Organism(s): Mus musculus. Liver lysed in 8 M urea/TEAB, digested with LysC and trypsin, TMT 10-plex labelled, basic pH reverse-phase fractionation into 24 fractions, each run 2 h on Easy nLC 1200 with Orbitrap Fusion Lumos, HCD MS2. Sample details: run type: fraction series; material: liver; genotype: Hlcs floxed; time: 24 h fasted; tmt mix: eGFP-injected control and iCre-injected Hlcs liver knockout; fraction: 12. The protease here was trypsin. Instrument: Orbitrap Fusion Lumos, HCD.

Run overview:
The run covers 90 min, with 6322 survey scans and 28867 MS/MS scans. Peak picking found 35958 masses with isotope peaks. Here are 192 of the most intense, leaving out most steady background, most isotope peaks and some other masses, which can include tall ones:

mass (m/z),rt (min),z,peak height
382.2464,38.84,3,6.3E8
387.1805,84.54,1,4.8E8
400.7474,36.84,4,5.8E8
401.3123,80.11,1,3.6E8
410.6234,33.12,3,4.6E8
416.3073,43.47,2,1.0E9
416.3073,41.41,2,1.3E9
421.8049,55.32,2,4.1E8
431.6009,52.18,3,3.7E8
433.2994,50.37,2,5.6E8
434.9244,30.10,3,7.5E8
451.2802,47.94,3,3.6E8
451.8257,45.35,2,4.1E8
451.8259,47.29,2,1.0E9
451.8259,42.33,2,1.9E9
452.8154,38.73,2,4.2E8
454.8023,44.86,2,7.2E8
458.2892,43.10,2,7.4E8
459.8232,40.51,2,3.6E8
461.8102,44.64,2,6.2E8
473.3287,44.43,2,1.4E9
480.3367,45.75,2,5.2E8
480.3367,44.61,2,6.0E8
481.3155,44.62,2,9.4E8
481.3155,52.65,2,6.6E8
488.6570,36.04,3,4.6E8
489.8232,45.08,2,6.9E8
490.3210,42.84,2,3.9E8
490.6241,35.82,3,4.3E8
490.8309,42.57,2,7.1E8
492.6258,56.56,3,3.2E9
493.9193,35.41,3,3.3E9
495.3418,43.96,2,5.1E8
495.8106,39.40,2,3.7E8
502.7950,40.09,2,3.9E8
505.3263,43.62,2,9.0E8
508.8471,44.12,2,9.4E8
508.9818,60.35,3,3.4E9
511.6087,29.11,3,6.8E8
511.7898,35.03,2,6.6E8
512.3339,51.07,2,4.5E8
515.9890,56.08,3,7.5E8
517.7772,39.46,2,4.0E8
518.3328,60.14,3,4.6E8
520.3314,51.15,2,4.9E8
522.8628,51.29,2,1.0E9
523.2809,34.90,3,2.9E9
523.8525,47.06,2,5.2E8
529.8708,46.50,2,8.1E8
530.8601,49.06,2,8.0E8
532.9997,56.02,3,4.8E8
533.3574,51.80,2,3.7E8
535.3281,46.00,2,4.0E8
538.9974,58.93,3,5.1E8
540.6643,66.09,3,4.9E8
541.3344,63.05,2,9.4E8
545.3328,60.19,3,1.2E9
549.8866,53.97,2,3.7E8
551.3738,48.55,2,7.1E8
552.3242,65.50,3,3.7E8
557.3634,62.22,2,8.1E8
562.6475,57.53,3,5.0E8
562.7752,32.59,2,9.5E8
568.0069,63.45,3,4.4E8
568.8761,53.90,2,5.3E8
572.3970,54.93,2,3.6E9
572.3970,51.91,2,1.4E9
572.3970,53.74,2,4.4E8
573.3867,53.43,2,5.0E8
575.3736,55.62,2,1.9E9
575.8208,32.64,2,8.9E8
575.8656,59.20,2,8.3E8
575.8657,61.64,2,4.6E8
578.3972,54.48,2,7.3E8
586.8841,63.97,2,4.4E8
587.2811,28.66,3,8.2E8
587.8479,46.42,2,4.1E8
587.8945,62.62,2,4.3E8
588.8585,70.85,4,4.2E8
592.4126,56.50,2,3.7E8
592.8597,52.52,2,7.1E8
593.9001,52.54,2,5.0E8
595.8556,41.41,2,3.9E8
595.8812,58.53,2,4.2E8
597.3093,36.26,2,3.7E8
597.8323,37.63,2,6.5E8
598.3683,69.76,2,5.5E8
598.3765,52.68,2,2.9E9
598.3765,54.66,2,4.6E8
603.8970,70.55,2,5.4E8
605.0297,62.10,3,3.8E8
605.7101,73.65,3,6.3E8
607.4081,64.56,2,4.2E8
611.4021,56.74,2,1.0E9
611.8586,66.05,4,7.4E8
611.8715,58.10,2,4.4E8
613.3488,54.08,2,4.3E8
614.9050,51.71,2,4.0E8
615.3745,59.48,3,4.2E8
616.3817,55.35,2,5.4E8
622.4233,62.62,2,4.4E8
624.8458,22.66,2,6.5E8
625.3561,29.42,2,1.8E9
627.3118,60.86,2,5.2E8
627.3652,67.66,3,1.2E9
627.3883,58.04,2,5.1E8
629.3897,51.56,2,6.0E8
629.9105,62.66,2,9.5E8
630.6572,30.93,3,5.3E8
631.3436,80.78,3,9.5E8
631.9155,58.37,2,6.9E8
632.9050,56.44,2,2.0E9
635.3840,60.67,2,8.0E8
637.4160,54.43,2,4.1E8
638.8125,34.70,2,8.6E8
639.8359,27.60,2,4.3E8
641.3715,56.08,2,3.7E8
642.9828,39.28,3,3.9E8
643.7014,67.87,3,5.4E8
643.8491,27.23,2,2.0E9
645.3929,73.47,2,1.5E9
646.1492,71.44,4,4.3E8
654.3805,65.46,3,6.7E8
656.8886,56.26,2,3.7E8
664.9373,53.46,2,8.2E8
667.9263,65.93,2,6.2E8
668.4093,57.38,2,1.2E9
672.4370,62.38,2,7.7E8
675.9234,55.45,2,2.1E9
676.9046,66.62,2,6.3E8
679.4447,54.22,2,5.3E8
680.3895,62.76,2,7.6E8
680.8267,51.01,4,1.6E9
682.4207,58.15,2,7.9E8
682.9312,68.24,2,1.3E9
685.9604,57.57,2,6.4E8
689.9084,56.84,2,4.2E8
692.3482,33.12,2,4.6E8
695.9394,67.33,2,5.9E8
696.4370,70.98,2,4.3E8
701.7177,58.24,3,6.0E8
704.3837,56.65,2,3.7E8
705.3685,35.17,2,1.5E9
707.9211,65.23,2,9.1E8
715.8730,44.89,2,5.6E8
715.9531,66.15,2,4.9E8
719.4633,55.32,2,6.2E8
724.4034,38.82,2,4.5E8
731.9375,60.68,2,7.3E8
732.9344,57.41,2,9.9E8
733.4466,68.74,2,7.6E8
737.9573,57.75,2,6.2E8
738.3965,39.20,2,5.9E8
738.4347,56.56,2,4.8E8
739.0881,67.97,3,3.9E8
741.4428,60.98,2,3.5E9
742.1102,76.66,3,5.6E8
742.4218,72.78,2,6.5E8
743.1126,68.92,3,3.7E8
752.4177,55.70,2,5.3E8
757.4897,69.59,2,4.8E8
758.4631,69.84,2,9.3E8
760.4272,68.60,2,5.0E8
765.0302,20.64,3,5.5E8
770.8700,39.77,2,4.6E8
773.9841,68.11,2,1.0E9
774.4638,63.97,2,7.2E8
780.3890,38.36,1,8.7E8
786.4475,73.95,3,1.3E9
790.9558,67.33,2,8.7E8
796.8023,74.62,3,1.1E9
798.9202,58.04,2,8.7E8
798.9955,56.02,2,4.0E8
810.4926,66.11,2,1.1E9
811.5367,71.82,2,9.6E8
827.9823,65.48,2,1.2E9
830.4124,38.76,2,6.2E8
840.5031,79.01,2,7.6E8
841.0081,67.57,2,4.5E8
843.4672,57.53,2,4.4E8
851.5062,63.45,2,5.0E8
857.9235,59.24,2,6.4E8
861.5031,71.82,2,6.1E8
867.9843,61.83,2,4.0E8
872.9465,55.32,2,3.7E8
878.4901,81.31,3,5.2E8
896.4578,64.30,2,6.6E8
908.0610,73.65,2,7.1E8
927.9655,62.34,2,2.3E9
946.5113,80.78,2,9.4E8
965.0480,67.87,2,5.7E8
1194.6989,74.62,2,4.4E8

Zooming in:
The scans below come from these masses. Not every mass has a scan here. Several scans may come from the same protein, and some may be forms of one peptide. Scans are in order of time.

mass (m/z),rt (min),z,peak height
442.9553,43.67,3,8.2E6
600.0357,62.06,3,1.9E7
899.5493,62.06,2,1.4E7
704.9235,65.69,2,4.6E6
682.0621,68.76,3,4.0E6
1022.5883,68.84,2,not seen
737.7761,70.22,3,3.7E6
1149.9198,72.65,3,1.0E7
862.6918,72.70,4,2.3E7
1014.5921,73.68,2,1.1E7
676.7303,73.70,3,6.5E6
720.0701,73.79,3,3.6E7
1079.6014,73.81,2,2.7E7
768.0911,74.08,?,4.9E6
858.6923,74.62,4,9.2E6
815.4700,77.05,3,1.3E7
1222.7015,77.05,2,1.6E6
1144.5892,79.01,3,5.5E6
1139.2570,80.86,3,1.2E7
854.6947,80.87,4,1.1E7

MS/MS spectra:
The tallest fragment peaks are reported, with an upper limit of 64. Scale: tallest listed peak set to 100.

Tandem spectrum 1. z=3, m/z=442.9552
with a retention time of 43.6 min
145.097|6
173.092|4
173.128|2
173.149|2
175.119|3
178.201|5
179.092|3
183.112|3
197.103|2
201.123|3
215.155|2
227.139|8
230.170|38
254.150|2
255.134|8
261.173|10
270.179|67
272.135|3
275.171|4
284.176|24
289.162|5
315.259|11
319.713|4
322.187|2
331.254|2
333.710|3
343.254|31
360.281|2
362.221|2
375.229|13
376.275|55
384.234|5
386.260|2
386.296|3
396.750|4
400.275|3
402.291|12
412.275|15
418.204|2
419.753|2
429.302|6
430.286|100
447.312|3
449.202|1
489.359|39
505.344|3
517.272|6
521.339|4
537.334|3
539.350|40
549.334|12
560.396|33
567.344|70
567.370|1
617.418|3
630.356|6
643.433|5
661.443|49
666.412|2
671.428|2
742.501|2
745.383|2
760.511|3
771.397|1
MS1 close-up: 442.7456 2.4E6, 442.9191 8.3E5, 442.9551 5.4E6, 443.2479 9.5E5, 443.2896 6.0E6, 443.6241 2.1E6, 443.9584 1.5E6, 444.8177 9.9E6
Match: (tmt)-LSHVTALK(tmt)
Confidence: confident
From: Glycerophosphocholine phosphodiesterase GPCPD1 (Gpcpd1, Q8C0L9)
Interpreted peaks:
- int TA-28, 145.097
- int TA, 173.092
- int VT-28, 173.128
- int VT-18, 183.112
- int VT, 201.123
- cleaved tag, 230.170
- b3-18^2, 275.171
- b3^2, 284.176
- a1, 315.259
- b4^2, 333.710
- b1, 343.254
- b5-18^2, 375.229
- y1, 376.275
- b5^2, 384.234
- a2, 402.291
- b2-18, 412.275
- b6^2, 419.753
- b2, 430.286
- y2, 489.359
- a3, 539.350
- b3-18, 549.334
- y3, 560.396
- b3, 567.344
- y4-18, 643.433
- y4, 661.443
- b4, 666.412
- y5-18, 742.501
- y5, 760.511

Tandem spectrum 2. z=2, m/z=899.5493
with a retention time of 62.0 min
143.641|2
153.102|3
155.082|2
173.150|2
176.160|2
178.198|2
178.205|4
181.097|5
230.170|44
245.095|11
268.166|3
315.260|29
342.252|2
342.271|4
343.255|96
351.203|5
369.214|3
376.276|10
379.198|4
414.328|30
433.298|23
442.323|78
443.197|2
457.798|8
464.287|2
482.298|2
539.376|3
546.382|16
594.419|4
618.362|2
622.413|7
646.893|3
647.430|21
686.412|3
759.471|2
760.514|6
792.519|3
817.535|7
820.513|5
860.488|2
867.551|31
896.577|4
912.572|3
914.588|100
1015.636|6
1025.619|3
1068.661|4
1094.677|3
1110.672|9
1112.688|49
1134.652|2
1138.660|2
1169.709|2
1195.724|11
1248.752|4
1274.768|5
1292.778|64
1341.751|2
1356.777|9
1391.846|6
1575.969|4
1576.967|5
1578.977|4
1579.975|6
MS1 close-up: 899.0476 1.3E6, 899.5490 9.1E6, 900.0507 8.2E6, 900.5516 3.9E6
Match: (tmt)-LVPM(ox)PTPGLTLGK(tmt)
Confidence: confident
From: Short-chain specific acyl-CoA dehydrogenase, mitochondrial (Acads, Q07417)
Interpreted peaks:
- int PG, 155.082
- cleaved tag, 230.170
- int PM(ox), 245.095
- int PGL, 268.166
- a1, 315.260
- b1, 343.255
- int TPGL, 369.214
- y1, 376.276
- a2, 414.328
- y2, 433.298
- b2, 442.323
- int PM(ox)PT, 443.197
- y7^2, 457.798
- int PGLTL, 482.298
- b3, 539.376
- y3, 546.382
- b4-64, 622.413
- y4, 647.430
- b4, 686.412
- y5, 760.514
- y6, 817.535
- b6-64, 820.513
- prec-64^2, 867.551
- y7-18, 896.577
- y7, 914.588
- y8, 1015.636
- y9-18, 1094.677
- y9, 1112.688
- y10-64, 1195.724
- y11-64, 1292.778
- y11, 1356.777
- y12-64, 1391.846

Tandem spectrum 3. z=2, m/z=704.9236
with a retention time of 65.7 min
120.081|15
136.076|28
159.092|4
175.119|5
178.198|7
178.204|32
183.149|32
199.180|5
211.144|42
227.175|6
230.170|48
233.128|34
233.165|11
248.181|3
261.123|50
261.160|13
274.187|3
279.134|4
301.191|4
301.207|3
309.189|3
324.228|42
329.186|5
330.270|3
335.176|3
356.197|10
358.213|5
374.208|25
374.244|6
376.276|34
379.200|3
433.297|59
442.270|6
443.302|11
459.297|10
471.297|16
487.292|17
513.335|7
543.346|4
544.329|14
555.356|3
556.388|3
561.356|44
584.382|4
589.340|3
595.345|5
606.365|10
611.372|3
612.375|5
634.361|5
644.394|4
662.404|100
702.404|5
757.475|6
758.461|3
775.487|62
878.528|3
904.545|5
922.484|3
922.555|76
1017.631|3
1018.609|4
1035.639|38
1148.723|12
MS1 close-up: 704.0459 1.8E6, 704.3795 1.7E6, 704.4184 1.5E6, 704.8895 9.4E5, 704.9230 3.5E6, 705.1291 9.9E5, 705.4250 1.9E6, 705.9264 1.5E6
Match: YPILFLTQGK(tmt)
Confidence: confident
From: Glycerophosphocholine phosphodiesterase GPCPD1 (Gpcpd1, Q8C0L9)
Interpreted peaks:
- imm(F), 120.081
- imm(Y), 136.076
- int PI-28, 183.149
- int IL-28, 199.180
- int PI, 211.144
- int IL, 227.175
- cleaved tag, 230.170
- a2, 233.128
- int LF-28, 233.165
- b2, 261.123
- int LF, 261.160
- int PIL, 324.228
- b3-18, 356.197
- b3, 374.208
- int ILF, 374.244
- y1, 376.276
- y2, 433.297
- a4, 459.297
- int PILF, 471.297
- b4, 487.292
- y3-18, 543.346
- y3-17, 544.329
- y3, 561.356
- int PILFL, 584.382
- a5, 606.365
- b5, 634.361
- y4-18, 644.394
- y4, 662.404
- y5-18, 757.475
- y5-17, 758.461
- y5, 775.487
- y6-18, 904.545
- y6, 922.555
- y7-18, 1017.631
- y7-17, 1018.609
- y7, 1035.639
- y8, 1148.723

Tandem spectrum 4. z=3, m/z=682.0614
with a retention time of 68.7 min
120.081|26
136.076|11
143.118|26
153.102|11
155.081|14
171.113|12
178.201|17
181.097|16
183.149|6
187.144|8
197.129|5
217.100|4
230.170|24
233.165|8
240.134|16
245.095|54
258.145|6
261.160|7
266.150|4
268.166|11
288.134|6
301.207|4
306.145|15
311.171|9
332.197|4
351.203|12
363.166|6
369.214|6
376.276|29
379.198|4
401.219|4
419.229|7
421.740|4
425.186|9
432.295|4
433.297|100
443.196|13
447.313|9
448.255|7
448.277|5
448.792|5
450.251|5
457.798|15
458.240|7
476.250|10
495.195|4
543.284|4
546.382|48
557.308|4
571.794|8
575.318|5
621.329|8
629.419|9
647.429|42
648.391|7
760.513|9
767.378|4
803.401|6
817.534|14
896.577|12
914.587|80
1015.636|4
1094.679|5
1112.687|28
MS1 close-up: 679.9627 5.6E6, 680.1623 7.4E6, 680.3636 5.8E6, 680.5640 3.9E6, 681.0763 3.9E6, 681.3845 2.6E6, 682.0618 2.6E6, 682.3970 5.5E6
Relative to scan 2, the neutral mass is about 246.08 Da heavier. Recurring here: scan 2's y3, y4, y5, y6, y7, y7^2, y8 and y9.
Match: GISAFLVPM(ox)PTPGLTLGK(tmt)
Confidence: fairly confident
Alternative assignments: GISAFVLPM(ox)PTPGLTLGK(tmt), doubtful
From: Short-chain specific acyl-CoA dehydrogenase, mitochondrial (Acads, Q07417)
Interpreted peaks (first sequence):
- imm(F), 120.081
- a2, 143.118
- b2-18, 153.102
- int PG, 155.081
- b2, 171.113
- int VP, 197.129
- int PM(ox)-28, 217.100
- cleaved tag, 230.170
- int FL-28, 233.165
- b3-18, 240.134
- int PM(ox), 245.095
- b3, 258.145
- int FL, 261.160
- int PGL, 268.166
- int SAF-18, 288.134
- int SAF, 306.145
- b4-18, 311.171
- int AFL, 332.197
- int TPGL, 369.214
- y1, 376.276
- int ISAF, 419.229
- y2, 433.297
- int PM(ox)PT, 443.196
- a5, 448.255
- y7-18^2, 448.792
- y7^2, 457.798
- b5-18, 458.240
- b5, 476.250
- y3, 546.382
- y4-18, 629.419
- y4, 647.429
- y5, 760.513
- y6, 817.534
- y7-18, 896.577
- y7, 914.587
- y8, 1015.636
- y9-18, 1094.679
- y9, 1112.687

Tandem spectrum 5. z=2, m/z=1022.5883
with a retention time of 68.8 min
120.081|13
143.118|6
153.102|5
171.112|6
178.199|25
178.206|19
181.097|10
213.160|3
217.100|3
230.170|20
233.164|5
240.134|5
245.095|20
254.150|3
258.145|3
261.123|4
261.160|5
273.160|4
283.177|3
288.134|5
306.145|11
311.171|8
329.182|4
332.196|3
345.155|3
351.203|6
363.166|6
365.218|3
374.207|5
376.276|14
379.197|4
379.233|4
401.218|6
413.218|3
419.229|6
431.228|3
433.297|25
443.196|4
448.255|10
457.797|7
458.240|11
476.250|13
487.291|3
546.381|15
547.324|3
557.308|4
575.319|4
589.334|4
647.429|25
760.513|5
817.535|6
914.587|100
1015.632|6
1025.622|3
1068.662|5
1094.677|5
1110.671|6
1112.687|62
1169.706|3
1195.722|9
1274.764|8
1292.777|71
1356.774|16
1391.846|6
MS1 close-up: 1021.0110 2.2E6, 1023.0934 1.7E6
The same neutral mass as scan 4, at another charge and at about the same time. The peaks in common include scan 4's y2, y3, y4, y5, y6, y7, y8 and y9.
Match: GISAFLVPM(ox)PTPGLTLGK(tmt)
Confidence: fairly confident
From: Short-chain specific acyl-CoA dehydrogenase, mitochondrial (Acads, Q07417)
Interpreted peaks:
- imm(F), 120.081
- a2, 143.118
- b2-18, 153.102
- b2, 171.112
- int LV, 213.160
- int PM(ox)-28, 217.100
- cleaved tag, 230.170
- int FL-28, 233.164
- b3-18, 240.134
- int PM(ox), 245.095
- b3, 258.145
- int FL, 261.160
- int SAF-18, 288.134
- int SAF, 306.145
- b4-18, 311.171
- b4, 329.182
- int AFL, 332.196
- y1, 376.276
- int ISAF, 419.229
- y2, 433.297
- int PM(ox)PT, 443.196
- a5, 448.255
- b5-18, 458.240
- b5, 476.250
- y3, 546.381
- b6, 589.334
- y4, 647.429
- y5, 760.513
- y6, 817.535
- y7, 914.587
- y8, 1015.632
- y9-18, 1094.677
- y9, 1112.687
- y10-64, 1195.722
- y11-64, 1292.777
- y11, 1356.774
- y12-64, 1391.846

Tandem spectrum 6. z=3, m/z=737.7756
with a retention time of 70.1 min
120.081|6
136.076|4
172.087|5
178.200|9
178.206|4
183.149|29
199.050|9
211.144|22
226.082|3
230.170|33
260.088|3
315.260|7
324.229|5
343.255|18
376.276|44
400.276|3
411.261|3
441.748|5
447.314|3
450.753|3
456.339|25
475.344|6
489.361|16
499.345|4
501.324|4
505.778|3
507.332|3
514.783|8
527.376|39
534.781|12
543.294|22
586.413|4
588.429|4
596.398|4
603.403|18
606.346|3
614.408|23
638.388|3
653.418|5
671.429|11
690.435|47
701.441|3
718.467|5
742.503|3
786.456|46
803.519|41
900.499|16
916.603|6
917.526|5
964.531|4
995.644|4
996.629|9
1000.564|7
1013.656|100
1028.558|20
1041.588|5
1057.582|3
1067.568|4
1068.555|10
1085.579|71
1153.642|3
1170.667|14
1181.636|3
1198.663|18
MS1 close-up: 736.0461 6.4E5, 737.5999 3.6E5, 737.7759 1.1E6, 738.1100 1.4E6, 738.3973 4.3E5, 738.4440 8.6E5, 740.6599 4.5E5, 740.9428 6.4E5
Match: (tmt)-ILASGDNQGIPILSNIK(tmt)
Confidence: confident
From: Phosphatidylcholine-sterol acyltransferase (Lcat, P16301)
Interpreted peaks:
- int IP-28, 183.149
- int IP, 211.144
- cleaved tag, 230.170
- int SGD, 260.088
- a1, 315.260
- int IPI, 324.229
- b1, 343.255
- y1, 376.276
- int PILS, 411.261
- b2, 456.339
- y2, 489.361
- y7^2, 507.332
- b3, 527.376
- a4, 586.413
- b4-18, 596.398
- y3, 603.403
- b4, 614.408
- int PILSNI, 638.388
- b5-18, 653.418
- b5, 671.429
- y4, 690.435
- b6, 786.456
- y5, 803.519
- b7, 900.499
- y6, 916.603
- y7-18, 995.644
- y7-17, 996.629
- a8, 1000.564
- y7, 1013.656
- b8, 1028.558
- a9, 1057.582
- b9-18, 1067.568
- b9-17, 1068.555
- b9, 1085.579
- a10, 1170.667
- b10-17, 1181.636
- b10, 1198.663

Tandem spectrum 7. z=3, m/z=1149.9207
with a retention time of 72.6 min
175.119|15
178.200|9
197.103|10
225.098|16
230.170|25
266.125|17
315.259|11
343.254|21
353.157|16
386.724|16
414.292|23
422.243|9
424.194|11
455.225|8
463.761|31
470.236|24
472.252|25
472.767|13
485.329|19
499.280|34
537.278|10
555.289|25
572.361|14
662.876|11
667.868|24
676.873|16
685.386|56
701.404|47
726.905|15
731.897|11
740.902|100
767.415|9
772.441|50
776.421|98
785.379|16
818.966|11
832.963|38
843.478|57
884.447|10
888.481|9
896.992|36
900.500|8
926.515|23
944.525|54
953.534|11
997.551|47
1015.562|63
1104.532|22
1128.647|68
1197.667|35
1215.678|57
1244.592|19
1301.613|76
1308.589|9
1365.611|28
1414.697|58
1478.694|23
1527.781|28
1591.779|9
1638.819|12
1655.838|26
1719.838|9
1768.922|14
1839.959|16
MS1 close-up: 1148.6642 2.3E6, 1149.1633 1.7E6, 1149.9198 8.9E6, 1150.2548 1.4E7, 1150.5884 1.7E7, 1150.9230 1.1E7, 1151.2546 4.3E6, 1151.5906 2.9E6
Match: (tmt)-LAASEAATAISHQAIQILGGM(ox)GYVTEM(ox)PAER
Confidence: confident
From: Short-chain specific acyl-CoA dehydrogenase, mitochondrial (Acads, Q07417)
Interpreted peaks:
- y1, 175.119
- int SH-28, 197.103
- int SH, 225.098
- cleaved tag, 230.170
- int HQ, 266.125
- a1, 315.259
- b1, 343.254
- int SHQ, 353.157
- b2, 414.292
- int SHQA, 424.194
- y4-17, 455.225
- y4, 472.252
- b3, 485.329
- y5-64, 555.289
- b4, 572.361
- b12-18^2, 667.868
- b12^2, 676.873
- b5, 701.404
- b13-18^2, 731.897
- b13^2, 740.902
- b14-18^2, 767.415
- b6, 772.441
- b14^2, 776.421
- y7-64, 785.379
- b15^2, 832.963
- b7, 843.478
- y8-64, 884.447
- b16-17^2, 888.481
- b16^2, 896.992
- b8-18, 926.515
- b8, 944.525
- b17^2, 953.534
- b9-18, 997.551
- b9, 1015.562
- y10-64, 1104.532
- b10, 1128.647
- b11-18, 1197.667
- b11, 1215.678
- y12-64, 1308.589
- y13-64, 1365.611
- y14-64, 1478.694
- y15-64, 1591.779
- y16-64, 1719.838

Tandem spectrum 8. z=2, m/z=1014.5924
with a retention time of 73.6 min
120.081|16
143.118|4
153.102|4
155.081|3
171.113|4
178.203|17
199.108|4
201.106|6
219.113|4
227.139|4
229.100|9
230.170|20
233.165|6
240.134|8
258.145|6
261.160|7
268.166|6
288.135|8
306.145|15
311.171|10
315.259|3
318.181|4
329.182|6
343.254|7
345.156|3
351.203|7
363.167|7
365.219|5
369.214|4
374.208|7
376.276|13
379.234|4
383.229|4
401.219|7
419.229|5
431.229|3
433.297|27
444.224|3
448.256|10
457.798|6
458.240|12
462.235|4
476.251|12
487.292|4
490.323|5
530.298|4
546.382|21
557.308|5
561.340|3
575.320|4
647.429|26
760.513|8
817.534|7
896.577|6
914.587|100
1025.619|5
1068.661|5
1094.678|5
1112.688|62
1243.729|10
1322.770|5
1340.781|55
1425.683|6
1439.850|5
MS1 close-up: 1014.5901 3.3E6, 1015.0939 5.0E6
Against scan 5, this peptide measures about 15.99 Da lighter. Recurring here: scan 5's y1, y2, y3, y4, y5, y6, y7 and y9. Shifted by that mass: that scan's y11 to 1340.781.
Match: GISAFLVPMPTPGLTLGK(tmt)
Confidence: confident
From: Short-chain specific acyl-CoA dehydrogenase, mitochondrial (Acads, Q07417)
Interpreted peaks:
- imm(F), 120.081
- a2, 143.118
- b2-18, 153.102
- int PG, 155.081
- b2, 171.113
- int PT, 199.108
- int PM-28, 201.106
- int AF, 219.113
- int PM, 229.100
- cleaved tag, 230.170
- int FL-28, 233.165
- b3-18, 240.134
- b3, 258.145
- int FL, 261.160
- int PGL, 268.166
- int SAF-18, 288.135
- int SAF, 306.145
- b4-18, 311.171
- b4, 329.182
- int TPGL, 369.214
- y1, 376.276
- int ISAF, 419.229
- y2, 433.297
- a5, 448.256
- b5-18, 458.240
- b5, 476.251
- y3, 546.382
- y4, 647.429
- y5, 760.513
- y6, 817.534
- y7-18, 896.577
- y7, 914.587
- y9-18, 1094.678
- y9, 1112.688
- y10, 1243.729
- y11-18, 1322.770
- y11, 1340.781
- y12, 1439.850

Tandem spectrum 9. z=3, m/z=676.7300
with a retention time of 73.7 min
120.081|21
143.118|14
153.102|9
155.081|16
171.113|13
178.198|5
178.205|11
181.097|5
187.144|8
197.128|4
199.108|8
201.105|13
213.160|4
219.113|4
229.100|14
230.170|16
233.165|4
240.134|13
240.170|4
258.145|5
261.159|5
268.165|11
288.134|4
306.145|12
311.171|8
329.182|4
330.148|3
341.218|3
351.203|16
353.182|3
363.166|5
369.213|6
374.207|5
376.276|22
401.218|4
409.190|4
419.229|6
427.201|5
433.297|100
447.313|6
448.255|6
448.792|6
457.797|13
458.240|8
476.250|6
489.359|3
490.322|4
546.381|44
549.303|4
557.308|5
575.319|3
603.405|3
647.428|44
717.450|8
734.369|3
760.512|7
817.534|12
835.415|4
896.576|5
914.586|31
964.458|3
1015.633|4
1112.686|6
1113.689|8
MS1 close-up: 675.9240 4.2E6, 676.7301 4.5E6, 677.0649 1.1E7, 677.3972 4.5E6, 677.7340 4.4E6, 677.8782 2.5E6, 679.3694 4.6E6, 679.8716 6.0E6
The same neutral mass as scan 8, at another charge and at about the same time. Shared peaks include scan 8's y1, y2, y3, y4, y5, y6, y7 and y9.
Match: GISAFLVPMPTPGLTLGK(tmt)
Confidence: fairly confident
Alternative assignments: GISAFVLPMPTPGLTLGK(tmt), doubtful
From: Short-chain specific acyl-CoA dehydrogenase, mitochondrial (Acads, Q07417)
Interpreted peaks (first sequence):
- imm(F), 120.081
- a2, 143.118
- b2-18, 153.102
- int PG, 155.081
- b2, 171.113
- int PT-18, 181.097
- int VP, 197.128
- int PT, 199.108
- int PM-28, 201.105
- int LV, 213.160
- int AF, 219.113
- int PM, 229.100
- cleaved tag, 230.170
- int FL-28, 233.165
- b3-18, 240.134
- b3, 258.145
- int FL, 261.159
- int PGL, 268.165
- int SAF-18, 288.134
- int SAF, 306.145
- b4-18, 311.171
- b4, 329.182
- int MPT, 330.148
- int PTPG, 353.182
- int TPGL, 369.213
- y1, 376.276
- int ISAF, 419.229
- int PMPT, 427.201
- y2, 433.297
- a5, 448.255
- y7-18^2, 448.792
- y7^2, 457.797
- b5-18, 458.240
- b5, 476.250
- y3, 546.381
- y4, 647.428
- y5, 760.512
- y6, 817.534
- y7-18, 896.576
- y7, 914.586
- y8, 1015.633
- y9, 1112.686
- y9 iso1, 1113.689

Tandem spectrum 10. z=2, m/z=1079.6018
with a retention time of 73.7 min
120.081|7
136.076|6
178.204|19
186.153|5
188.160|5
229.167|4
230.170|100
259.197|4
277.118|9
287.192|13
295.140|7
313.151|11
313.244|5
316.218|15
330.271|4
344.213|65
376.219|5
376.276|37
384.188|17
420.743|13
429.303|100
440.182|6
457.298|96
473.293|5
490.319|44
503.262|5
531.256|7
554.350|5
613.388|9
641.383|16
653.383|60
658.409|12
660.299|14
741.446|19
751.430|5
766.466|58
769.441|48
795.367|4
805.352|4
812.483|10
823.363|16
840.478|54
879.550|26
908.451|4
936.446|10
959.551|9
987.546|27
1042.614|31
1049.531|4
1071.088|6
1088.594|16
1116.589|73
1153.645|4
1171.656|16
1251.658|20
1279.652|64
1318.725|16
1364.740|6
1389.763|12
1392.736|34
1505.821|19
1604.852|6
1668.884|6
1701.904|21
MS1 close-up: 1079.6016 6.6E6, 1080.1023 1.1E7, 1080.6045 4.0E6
Match: (tmt)-GGLPSQAFEYILYNK(tmt)
Confidence: confident
From: Pro-cathepsin H (Ctsh, P49935)
Interpreted peaks:
- imm(F), 120.081
- imm(Y), 136.076
- cleaved tag, 230.170
- a1, 259.197
- int FE, 277.118
- b1, 287.192
- int PSQ-18, 295.140
- int PSQ, 313.151
- a2, 316.218
- b2, 344.213
- y1, 376.276
- int PSQA, 384.188
- a3, 429.303
- int FEY, 440.182
- b3, 457.298
- y2-17, 473.293
- y2, 490.319
- int PSQAF, 531.256
- b4, 554.350
- a5, 613.388
- b5, 641.383
- y3, 653.383
- int PSQAFE, 660.299
- a6, 741.446
- b6-18, 751.430
- y4, 766.466
- b6, 769.441
- a7, 812.483
- b7, 840.478
- y5, 879.550
- a8, 959.551
- b8, 987.546
- y6, 1042.614
- prec-17^2, 1071.088
- a9, 1088.594
- b9, 1116.589
- y7-18, 1153.645
- y7, 1171.656
- a10, 1251.658
- b10, 1279.652
- y8, 1318.725
- a11, 1364.740
- y9, 1389.763
- b11, 1392.736
- b12, 1505.821
- y11, 1604.852
- b13, 1668.884
- y12, 1701.904

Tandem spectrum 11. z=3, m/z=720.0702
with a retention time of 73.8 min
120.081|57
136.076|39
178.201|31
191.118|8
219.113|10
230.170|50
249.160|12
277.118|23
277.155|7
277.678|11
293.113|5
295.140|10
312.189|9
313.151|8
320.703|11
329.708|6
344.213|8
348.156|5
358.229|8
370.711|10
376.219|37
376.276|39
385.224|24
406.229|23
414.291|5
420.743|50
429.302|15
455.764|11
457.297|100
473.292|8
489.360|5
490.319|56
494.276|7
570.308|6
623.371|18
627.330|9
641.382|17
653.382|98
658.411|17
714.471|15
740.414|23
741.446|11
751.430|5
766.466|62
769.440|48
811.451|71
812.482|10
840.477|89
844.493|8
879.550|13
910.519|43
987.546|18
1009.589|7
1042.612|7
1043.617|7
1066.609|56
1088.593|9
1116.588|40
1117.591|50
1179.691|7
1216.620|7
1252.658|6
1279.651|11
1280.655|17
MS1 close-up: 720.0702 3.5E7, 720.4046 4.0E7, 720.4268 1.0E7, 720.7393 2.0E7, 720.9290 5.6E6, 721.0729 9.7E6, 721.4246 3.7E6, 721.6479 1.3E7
The same neutral mass as scan 10, at another charge and at about the same time. The peaks in common include scan 10's b9, b10, y1, y2, y3, y4, y5 and y6.
Match: (tmt)-GGLPSQAFEYILYNK(tmt)
Confidence: confident
From: Pro-cathepsin H (Ctsh, P49935)
Interpreted peaks:
- imm(F), 120.081
- imm(Y), 136.076
- int AF-28, 191.118
- int AF, 219.113
- cleaved tag, 230.170
- int YI-28, 249.160
- int FE, 277.118
- int YI, 277.155
- int EY, 293.113
- int PSQ-18, 295.140
- int PSQ, 313.151
- b2, 344.213
- int AFE, 348.156
- y1, 376.276
- a3, 429.302
- b3, 457.297
- y2-17, 473.292
- y2, 490.319
- b5-18, 623.371
- b5, 641.382
- y3, 653.382
- a6, 741.446
- b6-18, 751.430
- y4, 766.466
- b6, 769.440
- a7, 812.482
- b7, 840.477
- y5, 879.550
- b8, 987.546
- y6, 1042.612
- y6 iso1, 1043.617
- a9, 1088.593
- b9, 1116.588
- b9 iso1, 1117.591
- b10, 1279.651
- b10 iso1, 1280.655

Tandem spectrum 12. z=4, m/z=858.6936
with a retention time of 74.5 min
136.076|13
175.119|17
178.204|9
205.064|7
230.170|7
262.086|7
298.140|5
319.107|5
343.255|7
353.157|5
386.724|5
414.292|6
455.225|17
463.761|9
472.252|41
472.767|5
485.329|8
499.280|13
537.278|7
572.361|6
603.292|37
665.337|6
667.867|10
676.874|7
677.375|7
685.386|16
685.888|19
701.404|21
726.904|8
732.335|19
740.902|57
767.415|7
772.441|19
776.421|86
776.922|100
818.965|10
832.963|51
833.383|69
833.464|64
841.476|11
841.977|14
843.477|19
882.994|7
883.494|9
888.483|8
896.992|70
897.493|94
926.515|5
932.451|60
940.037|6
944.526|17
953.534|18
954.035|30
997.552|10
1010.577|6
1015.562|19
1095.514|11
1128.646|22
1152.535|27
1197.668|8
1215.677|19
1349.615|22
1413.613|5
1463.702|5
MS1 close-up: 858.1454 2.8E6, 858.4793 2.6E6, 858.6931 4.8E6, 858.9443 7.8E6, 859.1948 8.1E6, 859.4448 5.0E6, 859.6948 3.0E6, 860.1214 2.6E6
Against scan 7, this peptide measures about 15.99 Da lighter. The peaks in common include that scan's b12^2, b13^2, b14^2, b15^2, b16^2, b17^2, y1 and y4.
Match: (tmt)-LAASEAATAISHQAIQILGGM(ox)GYVTEMPAER
Confidence: confident
From: Short-chain specific acyl-CoA dehydrogenase, mitochondrial (Acads, Q07417)
Interpreted peaks:
- imm(Y), 136.076
- y1, 175.119
- int GM(ox), 205.064
- cleaved tag, 230.170
- int GGM(ox), 262.086
- int PAE, 298.140
- int GGM(ox)G, 319.107
- b1, 343.255
- int SHQ, 353.157
- b2, 414.292
- y4-17, 455.225
- y4, 472.252
- b3, 485.329
- b4, 572.361
- y5, 603.292
- b12-18^2, 667.867
- b12^2, 676.874
- b12^2 iso1, 677.375
- b5, 701.404
- y6, 732.335
- b13^2, 740.902
- b14-18^2, 767.415
- b6, 772.441
- b14^2, 776.421
- b14^2 iso1, 776.922
- b15^2, 832.963
- y7, 833.383
- b15^2 iso1, 833.464
- b7, 843.477
- b16-17^2, 888.483
- b16^2, 896.992
- b16^2 iso1, 897.493
- b8-18, 926.515
- y8, 932.451
- b8, 944.526
- b17^2, 953.534
- b17^2 iso1, 954.035
- b9-18, 997.552
- b9, 1015.562
- y9, 1095.514
- b10, 1128.646
- y10, 1152.535
- b11-18, 1197.668
- b11, 1215.677
- y13-64, 1349.615
- y13, 1413.613

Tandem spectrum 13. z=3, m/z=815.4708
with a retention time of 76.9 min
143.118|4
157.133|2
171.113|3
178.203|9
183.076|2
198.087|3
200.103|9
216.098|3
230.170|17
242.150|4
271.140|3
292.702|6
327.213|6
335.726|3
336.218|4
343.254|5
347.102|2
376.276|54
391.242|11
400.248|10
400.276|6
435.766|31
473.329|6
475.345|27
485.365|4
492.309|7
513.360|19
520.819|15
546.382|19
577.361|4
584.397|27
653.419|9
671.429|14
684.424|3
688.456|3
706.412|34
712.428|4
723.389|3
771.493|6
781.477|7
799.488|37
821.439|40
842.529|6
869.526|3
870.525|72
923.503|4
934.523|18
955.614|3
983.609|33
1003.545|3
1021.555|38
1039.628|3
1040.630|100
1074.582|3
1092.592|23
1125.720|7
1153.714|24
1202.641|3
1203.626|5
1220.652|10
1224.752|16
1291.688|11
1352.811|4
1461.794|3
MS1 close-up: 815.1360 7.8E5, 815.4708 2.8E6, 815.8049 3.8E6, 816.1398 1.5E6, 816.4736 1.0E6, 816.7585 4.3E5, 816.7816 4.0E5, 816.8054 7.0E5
Match: (tmt)-IGIASQALGIAQASLDC(cam)AVK(tmt)
Confidence: confident
From: Short-chain specific acyl-CoA dehydrogenase, mitochondrial (Acads, Q07417)
Interpreted peaks:
- int GI-28, 143.118
- int GI, 171.113
- int SQ-18, 198.087
- int QA, 200.103
- int SQ, 216.098
- cleaved tag, 230.170
- int GIA, 242.150
- int AQA, 271.140
- b1, 343.254
- int DC(cam)A, 347.102
- y1, 376.276
- b2, 400.276
- y2, 475.345
- a3, 485.365
- b3, 513.360
- y3, 546.382
- b4, 584.397
- b5-18, 653.419
- b5, 671.429
- y4, 706.412
- a6, 771.493
- b6-18, 781.477
- b6, 799.488
- y5, 821.439
- a7, 842.529
- b7, 870.525
- y6, 934.523
- a8, 955.614
- b8, 983.609
- y7-18, 1003.545
- y7, 1021.555
- b9, 1040.630
- y8-18, 1074.582
- y8, 1092.592
- a10, 1125.720
- b10, 1153.714
- y9-18, 1202.641
- y9-17, 1203.626
- y9, 1220.652
- b11, 1224.752
- y10, 1291.688
- b12, 1352.811
- y12, 1461.794

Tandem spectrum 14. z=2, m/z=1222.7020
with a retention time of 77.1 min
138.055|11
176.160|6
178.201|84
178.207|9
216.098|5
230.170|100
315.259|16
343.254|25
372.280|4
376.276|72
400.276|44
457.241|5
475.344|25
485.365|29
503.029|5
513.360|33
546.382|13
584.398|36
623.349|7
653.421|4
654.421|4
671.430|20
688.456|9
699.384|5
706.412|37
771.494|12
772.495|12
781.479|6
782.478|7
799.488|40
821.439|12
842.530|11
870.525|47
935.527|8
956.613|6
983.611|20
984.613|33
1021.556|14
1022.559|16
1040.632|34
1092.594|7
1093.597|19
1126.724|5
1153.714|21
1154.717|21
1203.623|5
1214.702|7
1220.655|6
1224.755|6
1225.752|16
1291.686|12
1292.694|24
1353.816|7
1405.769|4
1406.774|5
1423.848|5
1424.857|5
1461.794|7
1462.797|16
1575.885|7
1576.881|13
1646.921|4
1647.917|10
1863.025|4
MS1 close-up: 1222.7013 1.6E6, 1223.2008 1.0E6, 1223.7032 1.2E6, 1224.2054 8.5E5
Same neutral mass as scan 13, in a different charge state and at about the same time. Shared peaks include that scan's y3, y4, y5, y7, y8, y9, y10 and y12.
Match: (tmt)-IGIASQALGIAQASLDC(cam)AVK(tmt)
Confidence: confident
From: Short-chain specific acyl-CoA dehydrogenase, mitochondrial (Acads, Q07417)
Interpreted peaks:
- int SQ, 216.098
- cleaved tag, 230.170
- a1, 315.259
- b1, 343.254
- a2, 372.280
- y1, 376.276
- b2, 400.276
- y2, 475.344
- a3, 485.365
- b3, 513.360
- y3, 546.382
- b4, 584.398
- b5-18, 653.421
- b5, 671.430
- y4, 706.412
- a6, 771.494
- b6-18, 781.479
- b6, 799.488
- y5, 821.439
- a7, 842.530
- b7, 870.525
- b8, 983.611
- y7, 1021.556
- y7 iso1, 1022.559
- b9, 1040.632
- y8, 1092.594
- b10, 1153.714
- b10 iso1, 1154.717
- y9-17, 1203.623
- y9, 1220.655
- b11, 1224.755
- y10, 1291.686
- b13, 1423.848
- b13 iso1, 1424.857
- y12, 1461.794

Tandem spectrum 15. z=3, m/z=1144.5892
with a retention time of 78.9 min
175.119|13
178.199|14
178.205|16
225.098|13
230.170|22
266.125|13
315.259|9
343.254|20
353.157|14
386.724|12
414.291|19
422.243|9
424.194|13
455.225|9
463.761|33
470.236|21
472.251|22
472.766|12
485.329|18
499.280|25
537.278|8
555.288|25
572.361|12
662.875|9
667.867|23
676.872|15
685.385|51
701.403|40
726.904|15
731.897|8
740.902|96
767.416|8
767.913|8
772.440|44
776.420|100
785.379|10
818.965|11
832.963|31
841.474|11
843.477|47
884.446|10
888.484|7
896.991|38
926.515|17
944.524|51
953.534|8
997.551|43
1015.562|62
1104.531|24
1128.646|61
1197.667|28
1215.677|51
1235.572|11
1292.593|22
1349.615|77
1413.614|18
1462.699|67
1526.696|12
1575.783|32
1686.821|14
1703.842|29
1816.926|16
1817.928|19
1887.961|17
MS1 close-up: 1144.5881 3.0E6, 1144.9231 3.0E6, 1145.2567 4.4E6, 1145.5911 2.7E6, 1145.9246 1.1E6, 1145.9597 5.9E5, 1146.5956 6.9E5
Same neutral mass as scan 12, at another charge, but 4 min later. The peaks in common include scan 12's b13^2, b14^2, b15^2, b16^2, b17^2, y1, y4 and y13.
Match: (tmt)-LAASEAATAISHQAIQILGGM(ox)GYVTEMPAER
Confidence: tentative
Alternative assignments: (tmt)-LAASEAATAISHQAIQILGGMGYVTEM(ox)PAER, tentative
From: Short-chain specific acyl-CoA dehydrogenase, mitochondrial (Acads, Q07417)
Interpreted peaks (first sequence):
- y1, 175.119
- int SH, 225.098
- cleaved tag, 230.170
- int HQ, 266.125
- a1, 315.259
- b1, 343.254
- int SHQ, 353.157
- b2, 414.291
- int SHQA, 424.194
- y4-17, 455.225
- y4, 472.251
- b3, 485.329
- b4, 572.361
- b12-18^2, 667.867
- b12^2, 676.872
- b5, 701.403
- b13-18^2, 731.897
- b13^2, 740.902
- b14-18^2, 767.416
- b14-17^2, 767.913
- b6, 772.440
- b14^2, 776.420
- b15^2, 832.963
- b7, 843.477
- b16-17^2, 888.484
- b16^2, 896.991
- b8-18, 926.515
- b8, 944.524
- b17^2, 953.534
- b9-18, 997.551
- b9, 1015.562
- b10, 1128.646
- b11-18, 1197.667
- b11, 1215.677
- y11-64, 1235.572
- y12-64, 1292.593
- y13-64, 1349.615
- y13, 1413.614
- y14-64, 1462.699
- y14, 1526.696
- y15-64, 1575.783
- y16-64, 1703.842
- y17-64, 1816.926
- y17-64 iso1, 1817.928
- y18-64, 1887.961

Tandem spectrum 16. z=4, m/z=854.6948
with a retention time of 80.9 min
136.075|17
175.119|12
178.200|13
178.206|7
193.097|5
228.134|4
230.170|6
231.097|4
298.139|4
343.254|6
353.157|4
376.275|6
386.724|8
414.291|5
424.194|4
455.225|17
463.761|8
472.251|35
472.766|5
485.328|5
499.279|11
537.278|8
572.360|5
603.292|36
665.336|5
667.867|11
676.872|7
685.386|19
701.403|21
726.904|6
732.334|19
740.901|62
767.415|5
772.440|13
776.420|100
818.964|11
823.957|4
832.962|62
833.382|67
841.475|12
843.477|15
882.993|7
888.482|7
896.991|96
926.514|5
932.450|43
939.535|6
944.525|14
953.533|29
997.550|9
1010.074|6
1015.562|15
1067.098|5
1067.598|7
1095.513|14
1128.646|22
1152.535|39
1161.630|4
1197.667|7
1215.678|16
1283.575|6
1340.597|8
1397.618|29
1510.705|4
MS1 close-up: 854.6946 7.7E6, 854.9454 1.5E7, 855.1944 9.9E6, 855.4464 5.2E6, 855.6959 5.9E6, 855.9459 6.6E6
Relative to scan 12, the neutral mass is about 16.00 Da lighter. Shared peaks include that scan's y1, y4, y5, y6, y7, y8, y9 and y10. Shifted by that mass: that scan's y13 to 1397.618.
Match: (tmt)-LAASEAATAISHQAIQILGGMGYVTEMPAER
Confidence: confident
From: Short-chain specific acyl-CoA dehydrogenase, mitochondrial (Acads, Q07417)
Interpreted peaks:
- imm(Y), 136.075
- y1, 175.119
- int LGG, 228.134
- cleaved tag, 230.170
- int TE, 231.097
- int PAE, 298.139
- b1, 343.254
- int SHQ, 353.157
- b2, 414.291
- int SHQA, 424.194
- y4-17, 455.225
- y4, 472.251
- b3, 485.328
- b4, 572.360
- y5, 603.292
- b12-18^2, 667.867
- b12^2, 676.872
- b5, 701.403
- y6, 732.334
- b13^2, 740.901
- b14-18^2, 767.415
- b6, 772.440
- b14^2, 776.420
- b15-18^2, 823.957
- b15^2, 832.962
- y7, 833.382
- b7, 843.477
- b16-17^2, 888.482
- b16^2, 896.991
- b8-18, 926.514
- y8, 932.450
- b8, 944.525
- b17^2, 953.533
- b9-18, 997.550
- b18^2, 1010.074
- b9, 1015.562
- b20^2, 1067.098
- b20^2 iso1, 1067.598
- y9, 1095.513
- b10, 1128.646
- y10, 1152.535
- b11-18, 1197.667
- b11, 1215.678
- y11, 1283.575
- y12, 1340.597
- y13, 1397.618
- y14, 1510.705

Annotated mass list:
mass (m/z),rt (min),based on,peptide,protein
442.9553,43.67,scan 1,(tmt)-LSHVTALK(tmt),Gpcpd1
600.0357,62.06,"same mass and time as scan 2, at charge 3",(tmt)-LVPM(ox)PTPGLTLGK(tmt),Acads
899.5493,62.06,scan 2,(tmt)-LVPM(ox)PTPGLTLGK(tmt),Acads
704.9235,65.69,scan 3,YPILFLTQGK(tmt),Gpcpd1
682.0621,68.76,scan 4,GISAFLVPM(ox)PTPGLTLGK(tmt),Acads
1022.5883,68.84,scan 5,GISAFLVPM(ox)PTPGLTLGK(tmt),Acads
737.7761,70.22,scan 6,(tmt)-ILASGDNQGIPILSNIK(tmt),Lcat
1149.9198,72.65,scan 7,(tmt)-LAASEAATAISHQAIQILGGM(ox)GYVTEM(ox)PAER,Acads
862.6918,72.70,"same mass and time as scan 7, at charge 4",(tmt)-LAASEAATAISHQAIQILGGM(ox)GYVTEM(ox)PAER,Acads
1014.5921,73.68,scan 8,GISAFLVPMPTPGLTLGK(tmt),Acads
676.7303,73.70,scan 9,GISAFLVPMPTPGLTLGK(tmt),Acads
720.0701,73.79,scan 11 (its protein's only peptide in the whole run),(tmt)-GGLPSQAFEYILYNK(tmt),Ctsh (rests on one peptide)
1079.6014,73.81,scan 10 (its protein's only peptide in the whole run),(tmt)-GGLPSQAFEYILYNK(tmt),Ctsh (rests on one peptide)
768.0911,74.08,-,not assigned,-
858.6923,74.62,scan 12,(tmt)-LAASEAATAISHQAIQILGGM(ox)GYVTEMPAER,Acads
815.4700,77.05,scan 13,(tmt)-IGIASQALGIAQASLDC(cam)AVK(tmt),Acads
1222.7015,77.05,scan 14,(tmt)-IGIASQALGIAQASLDC(cam)AVK(tmt),Acads
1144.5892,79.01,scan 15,(tmt)-LAASEAATAISHQAIQILGGM(ox)GYVTEMPAER (site uncertain),Acads
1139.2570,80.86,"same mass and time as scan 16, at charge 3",(tmt)-LAASEAATAISHQAIQILGGMGYVTEMPAER,Acads
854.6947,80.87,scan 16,(tmt)-LAASEAATAISHQAIQILGGMGYVTEMPAER,Acads

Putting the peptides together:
- Scans 1 and 3: 2 peptides of Glycerophosphocholine phosphodiesterase GPCPD1 (Gpcpd1, Q8C0L9). These scans cover residues 413-420 and 522-531 of its 675 residues.
- Scans 2, 4, 5, 7, 8, 9, 12, 13, 14, 15 and 16: 4 peptides of Short-chain specific acyl-CoA dehydrogenase, mitochondrial (Acads, Q07417). These scans cover residues 209-226, 273-292 and 350-380 of its 412 residues.